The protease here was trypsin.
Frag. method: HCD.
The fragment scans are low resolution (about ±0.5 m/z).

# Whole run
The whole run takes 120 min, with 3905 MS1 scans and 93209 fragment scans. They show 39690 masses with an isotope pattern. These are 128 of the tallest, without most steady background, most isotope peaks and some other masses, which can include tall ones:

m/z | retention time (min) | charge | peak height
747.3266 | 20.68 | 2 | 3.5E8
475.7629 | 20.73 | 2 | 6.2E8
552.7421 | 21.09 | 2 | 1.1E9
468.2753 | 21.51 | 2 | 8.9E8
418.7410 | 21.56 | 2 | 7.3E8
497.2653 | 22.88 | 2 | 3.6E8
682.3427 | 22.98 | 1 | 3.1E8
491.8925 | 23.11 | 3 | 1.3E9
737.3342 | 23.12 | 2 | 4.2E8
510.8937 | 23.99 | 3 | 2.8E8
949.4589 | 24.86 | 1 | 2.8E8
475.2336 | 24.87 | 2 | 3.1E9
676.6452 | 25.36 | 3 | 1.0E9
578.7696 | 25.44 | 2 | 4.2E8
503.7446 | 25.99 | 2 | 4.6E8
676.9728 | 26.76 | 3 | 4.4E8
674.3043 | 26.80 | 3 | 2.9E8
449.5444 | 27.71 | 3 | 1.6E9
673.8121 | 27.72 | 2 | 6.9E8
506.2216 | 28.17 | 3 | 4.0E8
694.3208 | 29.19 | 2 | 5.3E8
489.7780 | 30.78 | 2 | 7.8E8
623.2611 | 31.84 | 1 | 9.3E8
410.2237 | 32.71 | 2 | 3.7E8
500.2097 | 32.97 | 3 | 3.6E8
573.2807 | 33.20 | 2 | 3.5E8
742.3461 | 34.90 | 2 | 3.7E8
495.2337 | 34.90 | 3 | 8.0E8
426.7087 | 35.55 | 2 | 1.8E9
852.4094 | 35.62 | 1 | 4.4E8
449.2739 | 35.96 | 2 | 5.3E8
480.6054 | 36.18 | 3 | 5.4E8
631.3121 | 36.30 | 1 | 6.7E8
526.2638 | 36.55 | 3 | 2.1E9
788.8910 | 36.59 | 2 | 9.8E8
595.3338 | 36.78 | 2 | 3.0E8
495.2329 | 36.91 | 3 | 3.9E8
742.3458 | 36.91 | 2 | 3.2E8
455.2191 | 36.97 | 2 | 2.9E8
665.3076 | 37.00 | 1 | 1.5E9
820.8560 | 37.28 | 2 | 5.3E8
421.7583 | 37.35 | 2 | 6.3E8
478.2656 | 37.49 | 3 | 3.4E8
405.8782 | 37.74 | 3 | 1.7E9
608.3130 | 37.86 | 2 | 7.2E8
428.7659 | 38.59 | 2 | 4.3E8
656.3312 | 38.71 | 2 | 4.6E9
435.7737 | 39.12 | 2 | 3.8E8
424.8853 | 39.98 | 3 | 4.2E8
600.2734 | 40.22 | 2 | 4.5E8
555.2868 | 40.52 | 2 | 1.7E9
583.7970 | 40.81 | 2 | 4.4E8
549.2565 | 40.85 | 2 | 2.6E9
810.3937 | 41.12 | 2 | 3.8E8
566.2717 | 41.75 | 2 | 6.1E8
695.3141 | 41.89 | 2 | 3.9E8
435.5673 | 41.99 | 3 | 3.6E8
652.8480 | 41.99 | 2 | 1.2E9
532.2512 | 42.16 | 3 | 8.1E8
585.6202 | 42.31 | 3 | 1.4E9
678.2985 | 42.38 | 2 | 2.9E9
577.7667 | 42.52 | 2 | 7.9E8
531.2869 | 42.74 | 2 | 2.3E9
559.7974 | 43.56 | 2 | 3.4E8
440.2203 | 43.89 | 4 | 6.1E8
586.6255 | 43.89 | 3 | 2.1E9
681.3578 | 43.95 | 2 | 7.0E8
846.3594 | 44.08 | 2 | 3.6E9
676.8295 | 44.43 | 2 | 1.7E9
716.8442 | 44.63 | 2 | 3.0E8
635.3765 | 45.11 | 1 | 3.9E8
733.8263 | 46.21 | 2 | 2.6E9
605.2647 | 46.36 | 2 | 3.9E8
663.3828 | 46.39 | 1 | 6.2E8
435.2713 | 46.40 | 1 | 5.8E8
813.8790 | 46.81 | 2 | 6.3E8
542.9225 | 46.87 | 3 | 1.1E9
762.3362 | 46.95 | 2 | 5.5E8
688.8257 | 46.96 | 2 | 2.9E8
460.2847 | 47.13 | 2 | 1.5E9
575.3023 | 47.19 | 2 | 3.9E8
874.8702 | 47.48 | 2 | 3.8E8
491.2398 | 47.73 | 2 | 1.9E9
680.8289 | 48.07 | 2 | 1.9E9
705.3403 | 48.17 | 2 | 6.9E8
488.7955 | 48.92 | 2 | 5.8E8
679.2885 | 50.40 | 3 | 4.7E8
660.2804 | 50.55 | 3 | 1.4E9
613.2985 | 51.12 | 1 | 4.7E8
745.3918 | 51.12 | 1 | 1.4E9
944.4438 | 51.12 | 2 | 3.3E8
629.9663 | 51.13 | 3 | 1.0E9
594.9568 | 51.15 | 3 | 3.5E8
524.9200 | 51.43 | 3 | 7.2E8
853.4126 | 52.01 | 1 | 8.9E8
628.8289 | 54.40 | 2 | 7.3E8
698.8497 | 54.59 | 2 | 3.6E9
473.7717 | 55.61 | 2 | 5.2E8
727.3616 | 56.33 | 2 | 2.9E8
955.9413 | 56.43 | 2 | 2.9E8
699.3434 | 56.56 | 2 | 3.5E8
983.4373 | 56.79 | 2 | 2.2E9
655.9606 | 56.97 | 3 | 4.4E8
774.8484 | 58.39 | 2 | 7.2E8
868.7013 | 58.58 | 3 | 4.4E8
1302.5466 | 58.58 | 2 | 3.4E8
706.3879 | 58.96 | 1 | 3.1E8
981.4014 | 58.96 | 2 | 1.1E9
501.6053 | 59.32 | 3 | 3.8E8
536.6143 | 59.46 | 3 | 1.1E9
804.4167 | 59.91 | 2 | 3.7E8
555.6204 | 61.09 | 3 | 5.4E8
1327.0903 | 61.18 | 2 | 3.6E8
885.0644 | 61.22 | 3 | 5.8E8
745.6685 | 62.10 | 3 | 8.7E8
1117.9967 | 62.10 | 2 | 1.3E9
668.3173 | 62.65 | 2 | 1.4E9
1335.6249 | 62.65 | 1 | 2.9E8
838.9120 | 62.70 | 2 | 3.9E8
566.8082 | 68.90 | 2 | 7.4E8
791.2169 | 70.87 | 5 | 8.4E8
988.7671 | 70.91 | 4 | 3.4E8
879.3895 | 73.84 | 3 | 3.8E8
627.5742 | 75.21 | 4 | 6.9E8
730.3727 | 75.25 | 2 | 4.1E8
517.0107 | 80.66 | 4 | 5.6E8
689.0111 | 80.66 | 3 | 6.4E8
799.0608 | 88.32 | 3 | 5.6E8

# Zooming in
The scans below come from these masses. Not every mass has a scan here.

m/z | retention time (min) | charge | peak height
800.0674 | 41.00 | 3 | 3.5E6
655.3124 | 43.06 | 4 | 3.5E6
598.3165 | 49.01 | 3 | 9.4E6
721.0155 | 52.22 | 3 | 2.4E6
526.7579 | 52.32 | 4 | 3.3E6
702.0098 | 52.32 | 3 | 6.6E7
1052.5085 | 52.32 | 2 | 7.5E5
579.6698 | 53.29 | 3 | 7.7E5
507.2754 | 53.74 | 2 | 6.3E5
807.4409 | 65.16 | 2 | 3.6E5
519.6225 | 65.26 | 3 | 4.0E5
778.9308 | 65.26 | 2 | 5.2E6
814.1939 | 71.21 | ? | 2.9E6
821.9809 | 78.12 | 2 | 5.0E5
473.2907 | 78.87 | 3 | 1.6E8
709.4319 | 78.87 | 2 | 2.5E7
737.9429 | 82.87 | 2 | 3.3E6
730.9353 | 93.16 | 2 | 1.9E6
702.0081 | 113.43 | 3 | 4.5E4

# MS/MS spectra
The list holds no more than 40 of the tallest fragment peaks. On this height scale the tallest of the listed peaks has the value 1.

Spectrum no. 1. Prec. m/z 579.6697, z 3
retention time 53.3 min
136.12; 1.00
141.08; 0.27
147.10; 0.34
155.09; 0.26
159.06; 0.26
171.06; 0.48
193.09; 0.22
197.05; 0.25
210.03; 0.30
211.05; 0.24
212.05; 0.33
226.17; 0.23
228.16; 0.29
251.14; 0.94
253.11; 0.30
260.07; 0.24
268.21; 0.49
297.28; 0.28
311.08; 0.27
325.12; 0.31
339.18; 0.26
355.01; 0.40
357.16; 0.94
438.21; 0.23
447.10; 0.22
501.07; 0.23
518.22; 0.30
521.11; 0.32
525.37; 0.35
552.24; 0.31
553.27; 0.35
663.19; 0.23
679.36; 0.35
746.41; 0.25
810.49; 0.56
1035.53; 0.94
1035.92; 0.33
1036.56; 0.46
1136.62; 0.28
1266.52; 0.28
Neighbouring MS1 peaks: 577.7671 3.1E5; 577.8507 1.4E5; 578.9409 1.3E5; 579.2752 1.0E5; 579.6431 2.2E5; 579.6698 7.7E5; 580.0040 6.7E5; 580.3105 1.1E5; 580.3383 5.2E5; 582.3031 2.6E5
Marked peaks: 147.10 y1+ +K, 260.07 y2+ +L, 357.16 y3+ +P, 553.27 y5+ +PV, 810.49 y7+ +EK, 1035.53 y9+ +PQ, 518.22 y9++, 1136.62 y10+ +T, 525.37 y15+++, 339.18 y3-H2O+, 438.21 y4-H2O+, 136.12 imm. Y
Possible peptides:
1. YPGGLLTPQEKPVPLK, probability 90%

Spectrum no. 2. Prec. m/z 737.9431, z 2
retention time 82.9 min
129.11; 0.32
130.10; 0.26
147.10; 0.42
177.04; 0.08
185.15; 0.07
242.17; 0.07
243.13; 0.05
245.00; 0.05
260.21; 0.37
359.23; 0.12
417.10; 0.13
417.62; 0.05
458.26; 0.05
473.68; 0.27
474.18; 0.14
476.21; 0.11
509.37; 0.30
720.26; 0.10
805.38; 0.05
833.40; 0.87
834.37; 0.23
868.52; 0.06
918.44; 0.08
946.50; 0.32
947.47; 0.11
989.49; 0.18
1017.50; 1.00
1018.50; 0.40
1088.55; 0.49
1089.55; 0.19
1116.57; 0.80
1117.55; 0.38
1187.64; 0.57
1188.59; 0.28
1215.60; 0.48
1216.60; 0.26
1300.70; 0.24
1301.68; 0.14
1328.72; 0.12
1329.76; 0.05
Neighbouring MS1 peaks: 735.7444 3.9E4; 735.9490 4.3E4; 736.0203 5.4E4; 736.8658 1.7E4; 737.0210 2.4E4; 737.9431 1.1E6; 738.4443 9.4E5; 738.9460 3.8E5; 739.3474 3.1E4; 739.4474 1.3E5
Marked peaks: 147.10 y1+ +K, 260.21 y2+ +L, 359.23 y3+ +V, 476.21 b3+ +[Carbamidomethyl]-FDR, 720.26 b5+ +PF, 833.40 b6+ +L, 417.10 b6++, 946.50 b7+ +I, 473.68 b7++, 1017.50 b8+ +A, 509.37 b8++, 1116.57 b9+ +V, 1215.60 b10+ +V, 1328.72 b11+ +L, 129.11 y1-H2O+, 242.17 y2-H2O+, 177.04 a1+, 805.38 a6+, 918.44 a7+, 989.49 a8+, 1300.70 a11+, 834.37 b6+ isotope, 947.47 b7+ isotope, 1018.50 b8+ isotope, 1117.55 b9+ isotope, 1216.60 b10+ isotope, 1329.76 b11+ isotope
Possible peptides:
1. [Carbamidomethyl]-FDRPFLIAVVLK, probability 55%
2. FD[Carbamidomethyl]RPFLIAVVLK, probability 15%
Too few site-determining ions to place the modification firmly.

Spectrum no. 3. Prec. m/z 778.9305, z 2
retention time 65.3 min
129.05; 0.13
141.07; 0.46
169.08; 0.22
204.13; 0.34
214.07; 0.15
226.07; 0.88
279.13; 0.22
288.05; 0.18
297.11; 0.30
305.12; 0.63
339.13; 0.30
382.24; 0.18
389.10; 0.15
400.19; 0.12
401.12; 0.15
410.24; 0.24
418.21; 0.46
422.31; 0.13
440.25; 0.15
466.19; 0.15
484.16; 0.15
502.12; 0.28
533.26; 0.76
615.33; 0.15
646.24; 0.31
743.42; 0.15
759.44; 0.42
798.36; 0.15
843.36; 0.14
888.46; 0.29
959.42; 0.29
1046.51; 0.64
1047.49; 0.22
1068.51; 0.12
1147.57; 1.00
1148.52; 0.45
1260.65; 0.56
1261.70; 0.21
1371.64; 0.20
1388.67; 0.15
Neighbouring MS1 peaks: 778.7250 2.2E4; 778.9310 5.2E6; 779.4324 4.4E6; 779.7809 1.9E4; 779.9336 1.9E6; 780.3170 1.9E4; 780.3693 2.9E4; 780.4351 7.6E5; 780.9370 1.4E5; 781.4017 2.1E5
Marked peaks: 204.13 y2+ +GK, 305.12 y3+ +T, 418.21 y4+ +L, 533.26 y5+ +D, 646.24 y6+ +I, 759.44 y7+ +L, 888.46 y8+ +E, 959.42 y9+ +A, 1046.51 y10+ +S, 1147.57 y11+ +T, 1260.65 y12+ +L, 1388.67 y13+ +Q, 743.42 y14++ +P, 169.08 b2+ +AP, 297.11 b3+ +Q, 410.24 b4+ +L, 798.36 b8+, 129.05 y1-H2O+, 288.05 y3-NH3+, 400.19 y4-H2O+, 401.12 y4-NH3+, 1371.64 y13-NH3+, 279.13 b3-H2O+, 141.07 a2+, 382.24 a4+, 1047.49 y10+ isotope, 1148.52 y11+ isotope, 1261.70 y12+ isotope
Possible peptides:
1. APQLTSAELIDLTGK, probability 99%

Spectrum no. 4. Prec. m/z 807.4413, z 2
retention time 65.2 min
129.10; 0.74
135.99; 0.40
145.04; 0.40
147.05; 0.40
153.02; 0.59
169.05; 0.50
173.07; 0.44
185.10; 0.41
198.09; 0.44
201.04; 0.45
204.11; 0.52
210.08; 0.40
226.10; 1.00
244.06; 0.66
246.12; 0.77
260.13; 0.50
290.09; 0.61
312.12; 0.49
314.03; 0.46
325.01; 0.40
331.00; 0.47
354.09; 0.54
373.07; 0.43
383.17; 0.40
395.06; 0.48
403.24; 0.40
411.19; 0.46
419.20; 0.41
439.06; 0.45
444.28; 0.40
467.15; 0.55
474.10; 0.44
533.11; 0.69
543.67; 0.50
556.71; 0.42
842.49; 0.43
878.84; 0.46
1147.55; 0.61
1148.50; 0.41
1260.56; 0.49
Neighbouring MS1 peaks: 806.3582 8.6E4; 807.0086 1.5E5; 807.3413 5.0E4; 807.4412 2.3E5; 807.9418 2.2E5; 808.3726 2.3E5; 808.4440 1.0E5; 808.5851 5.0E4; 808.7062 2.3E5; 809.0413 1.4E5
Against scan 3, this peptide measures about 57.02 Da heavier. Recurring here: that scan's y2+, y5+, y11+ and y12+. Moved by the same mass: that scan's b2+ to 226.10, b3+ to 354.09, b4+ to 467.15.
Marked peaks: 147.05 y1+ +K, 204.11 y2+ +G, 533.11 y5+ +DLT, 1147.55 y11+, 1260.56 y12+ +L, 226.10 b2+ +[Carbamidomethyl]-AP, 354.09 b3+ +Q, 467.15 b4+ +L, 198.09 a2+, 129.10 b1+ or y1-H2O+, 1148.50 y11+ isotope
Possible peptides:
1. [Carbamidomethyl]-APQLTSAELIDLTGK, probability 85%

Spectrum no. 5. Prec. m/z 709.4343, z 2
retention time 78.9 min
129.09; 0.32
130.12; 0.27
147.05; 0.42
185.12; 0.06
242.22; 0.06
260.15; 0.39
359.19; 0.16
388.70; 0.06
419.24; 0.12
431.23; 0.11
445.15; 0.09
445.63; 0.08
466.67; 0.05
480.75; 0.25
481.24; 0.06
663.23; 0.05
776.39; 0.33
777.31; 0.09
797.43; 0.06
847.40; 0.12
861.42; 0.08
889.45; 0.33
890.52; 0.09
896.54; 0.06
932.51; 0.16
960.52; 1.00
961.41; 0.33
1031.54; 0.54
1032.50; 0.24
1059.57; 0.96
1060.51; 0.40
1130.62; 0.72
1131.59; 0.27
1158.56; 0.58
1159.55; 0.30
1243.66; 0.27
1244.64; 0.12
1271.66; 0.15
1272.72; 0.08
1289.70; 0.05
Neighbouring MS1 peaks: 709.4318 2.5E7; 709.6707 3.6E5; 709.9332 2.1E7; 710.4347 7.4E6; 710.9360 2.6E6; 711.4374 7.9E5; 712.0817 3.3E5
Marked peaks: 147.05 y1+ +K, 260.15 y2+ +L, 359.19 y3+ +V, 419.24 b3+ +FDR, 663.23 b5+ +PF, 776.39 b6+ +L, 388.70 b6++, 889.45 b7+ +I, 445.15 b7++, 960.52 b8+ +A, 480.75 b8++, 1059.57 b9+ +V, 1158.56 b10+ +V, 1271.66 b11+ +L, 129.09 y1-H2O+, 242.22 y2-H2O+, 861.42 a7+, 932.51 a8+, 1243.66 a11+, 777.31 b6+ isotope, 890.52 b7+ isotope, 961.41 b8+ isotope, 1060.51 b9+ isotope, 1159.55 b10+ isotope, 1272.72 b11+ isotope
Possible peptides:
1. FDRPFLIAVVLK, probability 99%

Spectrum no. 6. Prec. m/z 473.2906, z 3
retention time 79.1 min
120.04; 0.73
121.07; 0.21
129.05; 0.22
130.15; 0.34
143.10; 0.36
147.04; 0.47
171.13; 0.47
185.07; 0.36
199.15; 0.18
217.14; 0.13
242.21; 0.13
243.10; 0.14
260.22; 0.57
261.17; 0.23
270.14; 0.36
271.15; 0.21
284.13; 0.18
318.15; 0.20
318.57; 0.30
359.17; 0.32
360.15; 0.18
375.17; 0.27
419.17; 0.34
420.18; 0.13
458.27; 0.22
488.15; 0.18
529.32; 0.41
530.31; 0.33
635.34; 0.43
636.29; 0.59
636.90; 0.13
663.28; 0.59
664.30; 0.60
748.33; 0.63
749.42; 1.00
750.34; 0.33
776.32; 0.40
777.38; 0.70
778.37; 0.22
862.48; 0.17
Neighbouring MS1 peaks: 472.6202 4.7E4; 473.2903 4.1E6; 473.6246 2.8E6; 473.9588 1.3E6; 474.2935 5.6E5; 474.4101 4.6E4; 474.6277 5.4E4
Same neutral mass as scan 5, in a different charge state and at about the same time. Recurring here: that scan's b3+, b5+, b6+, y1+, y2+ and y3+.
Marked peaks: 147.04 y1+ +K, 260.22 y2+ +L, 359.17 y3+ +V, 458.27 y4+ +V, 529.32 y5+ +A, 419.17 b3+ +FDR, 663.28 b5+ +PF, 776.32 b6+ +L, 129.05 y1-H2O+, 242.21 y2-H2O+, 243.10 y2-NH3+, 636.29 b11++ or y11++, 120.04 imm. F, 420.18 b3+ isotope
Possible peptides:
1. FDRPFLIAVVLK, probability 99%

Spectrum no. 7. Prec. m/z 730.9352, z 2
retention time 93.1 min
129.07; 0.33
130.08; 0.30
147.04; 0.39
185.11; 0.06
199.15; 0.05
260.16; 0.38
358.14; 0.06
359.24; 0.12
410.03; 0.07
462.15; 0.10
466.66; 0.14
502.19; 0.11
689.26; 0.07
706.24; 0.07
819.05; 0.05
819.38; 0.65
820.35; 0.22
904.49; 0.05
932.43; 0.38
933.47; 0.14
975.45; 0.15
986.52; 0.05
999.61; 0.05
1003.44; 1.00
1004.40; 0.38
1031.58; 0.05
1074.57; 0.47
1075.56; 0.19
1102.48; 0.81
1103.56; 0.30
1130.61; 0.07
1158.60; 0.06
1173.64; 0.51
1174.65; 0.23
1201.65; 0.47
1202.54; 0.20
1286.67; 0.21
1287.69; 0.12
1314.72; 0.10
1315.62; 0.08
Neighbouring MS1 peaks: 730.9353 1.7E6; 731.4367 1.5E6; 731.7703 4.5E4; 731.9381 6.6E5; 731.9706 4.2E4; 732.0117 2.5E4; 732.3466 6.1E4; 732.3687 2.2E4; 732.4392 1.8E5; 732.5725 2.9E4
Relative to scan 5, this peptide measures about 43.00 Da heavier. Recurring here: scan 5's y1+, y2+ and y3+. Shifted by that mass, divided by the ion's charge: scan 5's b3+ to 462.15, b5+ to 706.24, b6+ to 819.38, b7+ to 932.43, b7++ to 466.66.
Marked peaks: 147.04 y1+ +K, 260.16 y2+ +L, 359.24 y3+ +V, 999.61 y9+, 462.15 b3+ +[Carbamyl]-FDR, 706.24 b5+ +PF, 819.38 b6+ +L, 932.43 b7+ +I, 466.66 b7++, 1003.44 b8+ +A, 502.19 b8++, 1102.48 b9+ +V, 1201.65 b10+ +V, 1314.72 b11+ +L, 129.07 y1-H2O+, 689.26 b5-NH3+, 986.52 b8-NH3+, 904.49 a7+, 975.45 a8+, 1286.67 a11+, 820.35 b6+ isotope, 933.47 b7+ isotope, 1004.40 b8+ isotope, 1103.56 b9+ isotope, 1202.54 b10+ isotope, 1315.62 b11+ isotope
Possible peptides:
1. [Carbamyl]-FDRPFLIAVVLK, probability 70%

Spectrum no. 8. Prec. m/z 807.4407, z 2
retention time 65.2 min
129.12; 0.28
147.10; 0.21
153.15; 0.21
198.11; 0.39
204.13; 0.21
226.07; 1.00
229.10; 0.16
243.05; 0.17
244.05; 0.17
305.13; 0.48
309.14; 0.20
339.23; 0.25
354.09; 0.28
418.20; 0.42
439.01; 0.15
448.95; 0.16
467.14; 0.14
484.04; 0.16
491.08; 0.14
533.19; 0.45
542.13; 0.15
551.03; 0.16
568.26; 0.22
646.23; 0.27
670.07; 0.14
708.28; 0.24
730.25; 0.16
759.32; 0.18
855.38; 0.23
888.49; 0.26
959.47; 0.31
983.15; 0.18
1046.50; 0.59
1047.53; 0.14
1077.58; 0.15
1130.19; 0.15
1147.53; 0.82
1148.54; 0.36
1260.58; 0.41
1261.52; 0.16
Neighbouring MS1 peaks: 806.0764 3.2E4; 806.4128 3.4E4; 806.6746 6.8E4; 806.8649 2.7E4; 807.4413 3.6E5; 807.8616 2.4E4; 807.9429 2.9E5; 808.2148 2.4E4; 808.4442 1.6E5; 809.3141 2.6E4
The same precursor as scan 4 and at about the same time. Shared peaks include scan 4's b2+, b3+, b4+, y1+, y2+, y5+, y11+ and y12+.
Marked peaks: 147.10 y1+ +K, 204.13 y2+ +G, 305.13 y3+ +T, 418.20 y4+ +L, 533.19 y5+ +D, 646.23 y6+ +I, 759.32 y7+ +L, 888.49 y8+ +E, 959.47 y9+ +A, 1046.50 y10+ +S, 1147.53 y11+ +T, 1260.58 y12+ +L, 226.07 b2+ +[Carbamidomethyl]-AP, 354.09 b3+ +Q, 467.14 b4+ +L, 568.26 b5+ +T, 855.38 b8+ +SAE, 708.28 b7-H2O+, 198.11 a2+, 129.12 b1+ or y1-H2O+, 1047.53 y10+ isotope, 1148.54 y11+ isotope, 1261.52 y12+ isotope
Possible peptides:
1. [Carbamidomethyl]-APQLTSAELIDLTGK, probability 75%

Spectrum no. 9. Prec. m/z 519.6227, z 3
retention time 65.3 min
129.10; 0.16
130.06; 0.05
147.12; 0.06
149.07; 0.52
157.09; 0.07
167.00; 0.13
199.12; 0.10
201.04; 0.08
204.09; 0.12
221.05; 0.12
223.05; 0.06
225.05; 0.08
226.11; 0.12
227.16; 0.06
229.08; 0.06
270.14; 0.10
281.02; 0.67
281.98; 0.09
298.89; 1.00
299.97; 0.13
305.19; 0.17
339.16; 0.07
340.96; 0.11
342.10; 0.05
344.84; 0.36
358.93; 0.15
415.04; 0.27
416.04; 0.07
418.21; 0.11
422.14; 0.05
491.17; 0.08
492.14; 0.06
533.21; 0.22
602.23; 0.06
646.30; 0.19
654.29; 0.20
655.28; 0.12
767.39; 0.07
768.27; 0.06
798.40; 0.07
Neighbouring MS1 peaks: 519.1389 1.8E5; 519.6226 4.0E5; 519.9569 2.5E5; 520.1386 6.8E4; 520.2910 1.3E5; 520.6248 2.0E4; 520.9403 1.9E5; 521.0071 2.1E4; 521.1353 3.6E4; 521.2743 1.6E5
The same neutral mass as scan 3, at another charge and at about the same time. The peaks in common include scan 3's b8+, y2+, y3+, y4+, y5+ and y6+.
Marked peaks: 147.12 y1+ +K, 204.09 y2+ +G, 305.19 y3+ +T, 418.21 y4+ +L, 533.21 y5+ +D, 646.30 y6+ +I, 149.07 b3++ +APQ, 798.40 b8+, 129.10 y1-H2O+
Possible peptides:
1. APQLTSAELIDLTGK, probability 90%

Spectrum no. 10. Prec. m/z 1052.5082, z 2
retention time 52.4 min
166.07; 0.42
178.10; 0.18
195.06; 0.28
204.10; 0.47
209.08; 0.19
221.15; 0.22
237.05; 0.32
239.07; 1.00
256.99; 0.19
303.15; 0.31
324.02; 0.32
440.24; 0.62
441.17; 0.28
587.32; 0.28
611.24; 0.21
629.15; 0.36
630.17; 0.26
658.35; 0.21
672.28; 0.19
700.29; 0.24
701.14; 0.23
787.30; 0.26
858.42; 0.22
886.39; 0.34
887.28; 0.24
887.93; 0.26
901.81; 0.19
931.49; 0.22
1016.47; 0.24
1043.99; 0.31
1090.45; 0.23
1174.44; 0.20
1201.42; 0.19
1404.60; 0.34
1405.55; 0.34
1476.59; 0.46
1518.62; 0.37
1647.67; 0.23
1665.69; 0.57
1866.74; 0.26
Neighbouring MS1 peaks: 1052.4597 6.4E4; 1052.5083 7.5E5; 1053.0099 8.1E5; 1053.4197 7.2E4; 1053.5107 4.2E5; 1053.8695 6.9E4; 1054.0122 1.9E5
Marked peaks: 204.10 y2+ +GK, 303.15 y3+ +V, 440.24 y4+ +H, 587.32 y5+ +F, 658.35 y6+ +A, 931.49 y9+ +SGE, 1404.60 y14+, 239.07 b2+ +HT, 629.15 b6+, 700.29 b7+ +A, 886.39 b9+ +SV, 1201.42 y12-NH3+, 221.15 b2-H2O+, 611.24 b6-H2O+, 1647.67 b17-NH3+, 672.28 a7+, 858.42 a9+, 787.30 b8+ or y7+, 887.28 b9+ isotope, 1405.55 y14+ isotope
Possible peptides:
1. HTFSGVASVESASGEAFHVGK, probability 99%

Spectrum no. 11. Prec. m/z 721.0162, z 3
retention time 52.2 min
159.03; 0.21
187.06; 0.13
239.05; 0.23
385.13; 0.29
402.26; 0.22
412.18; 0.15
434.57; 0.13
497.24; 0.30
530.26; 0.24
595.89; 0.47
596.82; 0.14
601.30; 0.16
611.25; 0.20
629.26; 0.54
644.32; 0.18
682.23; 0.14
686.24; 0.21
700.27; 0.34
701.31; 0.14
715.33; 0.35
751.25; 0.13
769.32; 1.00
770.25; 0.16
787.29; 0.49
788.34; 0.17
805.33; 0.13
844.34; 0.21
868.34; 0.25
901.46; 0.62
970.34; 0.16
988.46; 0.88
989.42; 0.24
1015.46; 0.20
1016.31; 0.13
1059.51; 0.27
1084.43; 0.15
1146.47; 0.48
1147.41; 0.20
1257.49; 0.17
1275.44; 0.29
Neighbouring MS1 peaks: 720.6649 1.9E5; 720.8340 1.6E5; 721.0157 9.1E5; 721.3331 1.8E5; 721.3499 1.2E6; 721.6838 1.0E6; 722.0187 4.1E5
Against scan 10, this peptide measures about 57.02 Da heavier. Shared peaks include that scan's b2+, b6+ and b7+. Shifted by that mass: scan 10's y4+ to 497.24, y5+ to 644.32, y6+ to 715.33, y9+ to 988.46.
Marked peaks: 497.24 y4+, 644.32 y5+ +F, 715.33 y6+ +A, 844.34 y7+ +E, 901.46 y8+ +G, 988.46 y9+ +S, 1059.51 y10+ +A, 1146.47 y11+ +S, 1275.44 y12+ +E, 239.05 b2+ +HT, 629.26 b6+, 700.27 b7+ +A, 787.29 b8+ +S, 1015.46 b10+ +VE, 187.06 y2-NH3+, 1257.49 y12-H2O+, 611.25 b6-H2O+, 682.23 b7-H2O+, 769.32 b8-H2O+, 868.34 b9-H2O+, 1084.43 b11-H2O+, 601.30 a6+, 530.26 b5+ or y10++, 970.34 y9-H2O+ or b19-H2O++, 701.31 b7+ isotope, 770.25 b8-H2O+ isotope, 788.34 b8+ isotope, 989.42 y9+ isotope, 1016.31 b10+ isotope, 1147.41 y11+ isotope
Possible peptides:
1. HTFSGVASVESASGEAFH[Carbamidomethyl]VGK, probability 70%

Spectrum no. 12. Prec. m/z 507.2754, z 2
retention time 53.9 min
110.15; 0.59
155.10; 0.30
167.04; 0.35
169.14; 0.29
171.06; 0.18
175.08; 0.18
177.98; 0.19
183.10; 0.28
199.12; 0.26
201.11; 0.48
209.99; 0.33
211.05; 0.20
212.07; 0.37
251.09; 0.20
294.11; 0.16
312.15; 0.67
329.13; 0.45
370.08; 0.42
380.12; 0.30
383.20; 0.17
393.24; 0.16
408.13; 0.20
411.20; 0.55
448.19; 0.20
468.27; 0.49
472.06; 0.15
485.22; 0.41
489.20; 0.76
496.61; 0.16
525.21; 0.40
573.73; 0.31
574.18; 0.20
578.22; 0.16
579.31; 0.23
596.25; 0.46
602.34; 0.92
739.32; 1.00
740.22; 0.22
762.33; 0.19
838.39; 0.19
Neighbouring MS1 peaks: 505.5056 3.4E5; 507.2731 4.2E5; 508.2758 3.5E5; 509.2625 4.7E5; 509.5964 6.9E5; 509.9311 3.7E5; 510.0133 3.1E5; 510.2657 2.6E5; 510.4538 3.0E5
Marked peaks: 175.08 y1+ +R, 329.13 y3+ +GP, 489.20 y4+ +C[Carbamidomethyl], 408.13 y7++ +LRG, 199.12 b1+ +[Acetyl]-R, 312.15 b2+ +L, 468.27 b3+ +R, 525.21 b4+ +G, 472.06 y4-NH3+, 294.11 b2-H2O+, 171.06 a1+
Possible peptides:
1. [Acetyl]-RLRGC[Carbamidomethyl]GPR, probability 65%

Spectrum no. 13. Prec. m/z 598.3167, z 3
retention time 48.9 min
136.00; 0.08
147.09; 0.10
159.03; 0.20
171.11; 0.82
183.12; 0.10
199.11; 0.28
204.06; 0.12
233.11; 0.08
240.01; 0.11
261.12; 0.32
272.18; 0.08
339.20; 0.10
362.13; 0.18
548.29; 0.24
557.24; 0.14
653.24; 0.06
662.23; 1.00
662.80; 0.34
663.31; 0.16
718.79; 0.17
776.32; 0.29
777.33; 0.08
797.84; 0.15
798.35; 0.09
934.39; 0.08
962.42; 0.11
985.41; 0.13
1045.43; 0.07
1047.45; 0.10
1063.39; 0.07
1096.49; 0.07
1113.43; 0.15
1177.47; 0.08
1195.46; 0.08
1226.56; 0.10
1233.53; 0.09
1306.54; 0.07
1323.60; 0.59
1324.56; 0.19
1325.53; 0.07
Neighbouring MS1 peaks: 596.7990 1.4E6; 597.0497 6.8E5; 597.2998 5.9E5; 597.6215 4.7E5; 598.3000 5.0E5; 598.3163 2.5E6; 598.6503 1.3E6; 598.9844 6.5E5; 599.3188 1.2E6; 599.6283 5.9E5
Marked peaks: none
Possible peptides: unidentified

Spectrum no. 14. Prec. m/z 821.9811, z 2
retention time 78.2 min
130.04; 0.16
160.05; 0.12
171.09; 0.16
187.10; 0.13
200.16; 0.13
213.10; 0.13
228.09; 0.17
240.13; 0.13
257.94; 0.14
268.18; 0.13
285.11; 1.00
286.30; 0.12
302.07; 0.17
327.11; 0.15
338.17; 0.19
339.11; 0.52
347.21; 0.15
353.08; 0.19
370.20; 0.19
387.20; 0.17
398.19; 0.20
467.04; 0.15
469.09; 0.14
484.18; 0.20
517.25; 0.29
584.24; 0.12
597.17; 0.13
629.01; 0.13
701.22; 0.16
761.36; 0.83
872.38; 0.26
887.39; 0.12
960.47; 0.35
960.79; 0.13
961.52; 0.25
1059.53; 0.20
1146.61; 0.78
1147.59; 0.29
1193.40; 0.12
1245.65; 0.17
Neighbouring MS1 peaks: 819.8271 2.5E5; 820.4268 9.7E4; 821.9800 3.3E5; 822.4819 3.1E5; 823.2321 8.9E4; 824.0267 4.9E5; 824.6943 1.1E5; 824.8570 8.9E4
Marked peaks: 347.21 y3+ +SLK, 517.25 y5+ +GL, 761.36 y7+ +PF, 960.47 y9+ +AQ, 1059.53 y10+ +V, 1146.61 y11+ +S, 1245.65 y12+ +V, 171.09 b2+ +IG, 285.11 b3+ +N, 398.19 b4+ +L, 584.24 b6+ +VS, 130.04 y1-NH3+, 872.38 y8-NH3+, 268.18 b3-NH3+, 370.20 a4+, 1147.59 y11+ isotope
Possible peptides:
1. IGNLVSVAQPFGLSLK, probability 99%

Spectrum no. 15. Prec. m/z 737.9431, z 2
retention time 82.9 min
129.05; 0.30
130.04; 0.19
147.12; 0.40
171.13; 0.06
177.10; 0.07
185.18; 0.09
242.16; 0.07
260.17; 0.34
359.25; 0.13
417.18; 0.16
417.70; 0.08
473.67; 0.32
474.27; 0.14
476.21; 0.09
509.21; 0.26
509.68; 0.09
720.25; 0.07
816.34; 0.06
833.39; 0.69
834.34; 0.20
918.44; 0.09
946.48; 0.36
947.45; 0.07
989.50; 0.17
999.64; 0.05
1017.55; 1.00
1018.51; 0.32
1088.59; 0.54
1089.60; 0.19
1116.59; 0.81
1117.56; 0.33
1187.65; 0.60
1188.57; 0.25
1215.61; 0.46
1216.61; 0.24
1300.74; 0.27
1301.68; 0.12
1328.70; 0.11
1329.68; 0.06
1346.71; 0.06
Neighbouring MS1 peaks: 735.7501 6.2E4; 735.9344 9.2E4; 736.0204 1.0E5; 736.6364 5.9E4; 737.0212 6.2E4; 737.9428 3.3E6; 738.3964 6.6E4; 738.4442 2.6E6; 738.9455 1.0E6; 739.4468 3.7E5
Relative to scan 5, the neutral mass is about 57.02 Da heavier. Shared peaks include scan 5's y1+, y2+ and y3+. Moved by the same mass, divided by the ion's charge: scan 5's b3+ to 476.21, b5+ to 720.25, b6+ to 833.39, b6++ to 417.18, b7+ to 946.48.
Marked peaks: 147.12 y1+ +K, 260.17 y2+ +L, 359.25 y3+ +V, 999.64 y9+, 476.21 b3+ +[Carbamidomethyl]-FDR, 720.25 b5+ +PF, 833.39 b6+ +L, 417.18 b6++, 946.48 b7+ +I, 473.67 b7++, 1017.55 b8+ +A, 509.21 b8++, 1116.59 b9+ +V, 1215.61 b10+ +V, 1328.70 b11+ +L, 129.05 y1-H2O+, 242.16 y2-H2O+, 816.34 b6-NH3+, 177.10 a1+, 918.44 a7+, 989.50 a8+, 1300.74 a11+, 834.34 b6+ isotope, 947.45 b7+ isotope, 1018.51 b8+ isotope, 1117.56 b9+ isotope, 1216.61 b10+ isotope, 1329.68 b11+ isotope
Possible peptides:
1. [Carbamidomethyl]-FDRPFLIAVVLK, probability 55%
2. FD[Carbamidomethyl]RPFLIAVVLK, probability 10%
Too few site-determining ions to place the modification firmly.

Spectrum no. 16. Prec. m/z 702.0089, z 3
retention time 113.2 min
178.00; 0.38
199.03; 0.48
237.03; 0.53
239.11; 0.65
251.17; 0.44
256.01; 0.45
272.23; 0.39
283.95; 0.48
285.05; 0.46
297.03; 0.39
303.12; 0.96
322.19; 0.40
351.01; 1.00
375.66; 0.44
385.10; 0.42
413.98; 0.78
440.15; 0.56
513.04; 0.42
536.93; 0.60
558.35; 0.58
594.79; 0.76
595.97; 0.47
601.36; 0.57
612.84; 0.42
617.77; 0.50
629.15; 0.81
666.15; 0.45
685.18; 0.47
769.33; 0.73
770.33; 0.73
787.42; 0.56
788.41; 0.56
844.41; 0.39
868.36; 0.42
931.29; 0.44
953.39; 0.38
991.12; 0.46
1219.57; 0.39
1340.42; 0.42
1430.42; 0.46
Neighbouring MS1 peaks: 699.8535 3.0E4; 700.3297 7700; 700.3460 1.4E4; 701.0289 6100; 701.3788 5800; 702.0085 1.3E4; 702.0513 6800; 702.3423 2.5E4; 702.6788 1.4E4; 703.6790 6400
Same neutral mass as scan 10, at another charge, but 61 min later. Shared peaks include that scan's b2+, b6+, y3+, y4+ and y9+.
Marked peaks: 303.12 y3+ +VGK, 440.15 y4+ +H, 844.41 y8+, 931.29 y9+ +S, 239.11 b2+ +HT, 237.03 b4++ +FS, 629.15 b6+ +GV, 787.42 y7+ or b8+
Possible peptides:
1. HTFSGVASVESASGEAFHVGK, probability 90%

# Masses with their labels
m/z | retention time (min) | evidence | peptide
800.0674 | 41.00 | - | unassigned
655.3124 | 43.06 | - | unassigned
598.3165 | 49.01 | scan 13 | unassigned
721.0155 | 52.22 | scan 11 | HTFSGVASVESASGEAFH[Carbamidomethyl]VGK (uncertain)
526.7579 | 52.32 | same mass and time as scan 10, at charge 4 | HTFSGVASVESASGEAFHVGK
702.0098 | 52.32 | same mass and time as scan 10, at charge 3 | HTFSGVASVESASGEAFHVGK
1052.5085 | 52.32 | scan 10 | HTFSGVASVESASGEAFHVGK
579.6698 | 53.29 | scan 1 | YPGGLLTPQEKPVPLK
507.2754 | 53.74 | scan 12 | [Acetyl]-RLRGC[Carbamidomethyl]GPR (uncertain)
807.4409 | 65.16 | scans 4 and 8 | [Carbamidomethyl]-APQLTSAELIDLTGK
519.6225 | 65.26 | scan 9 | APQLTSAELIDLTGK
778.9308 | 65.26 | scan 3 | APQLTSAELIDLTGK
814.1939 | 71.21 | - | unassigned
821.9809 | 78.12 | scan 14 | IGNLVSVAQPFGLSLK
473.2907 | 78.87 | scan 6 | FDRPFLIAVVLK
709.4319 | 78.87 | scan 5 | FDRPFLIAVVLK
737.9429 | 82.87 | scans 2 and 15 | [Carbamidomethyl]-FDRPFLIAVVLK (uncertain)
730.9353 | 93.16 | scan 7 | [Carbamyl]-FDRPFLIAVVLK (uncertain)
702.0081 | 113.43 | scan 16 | HTFSGVASVESASGEAFHVGK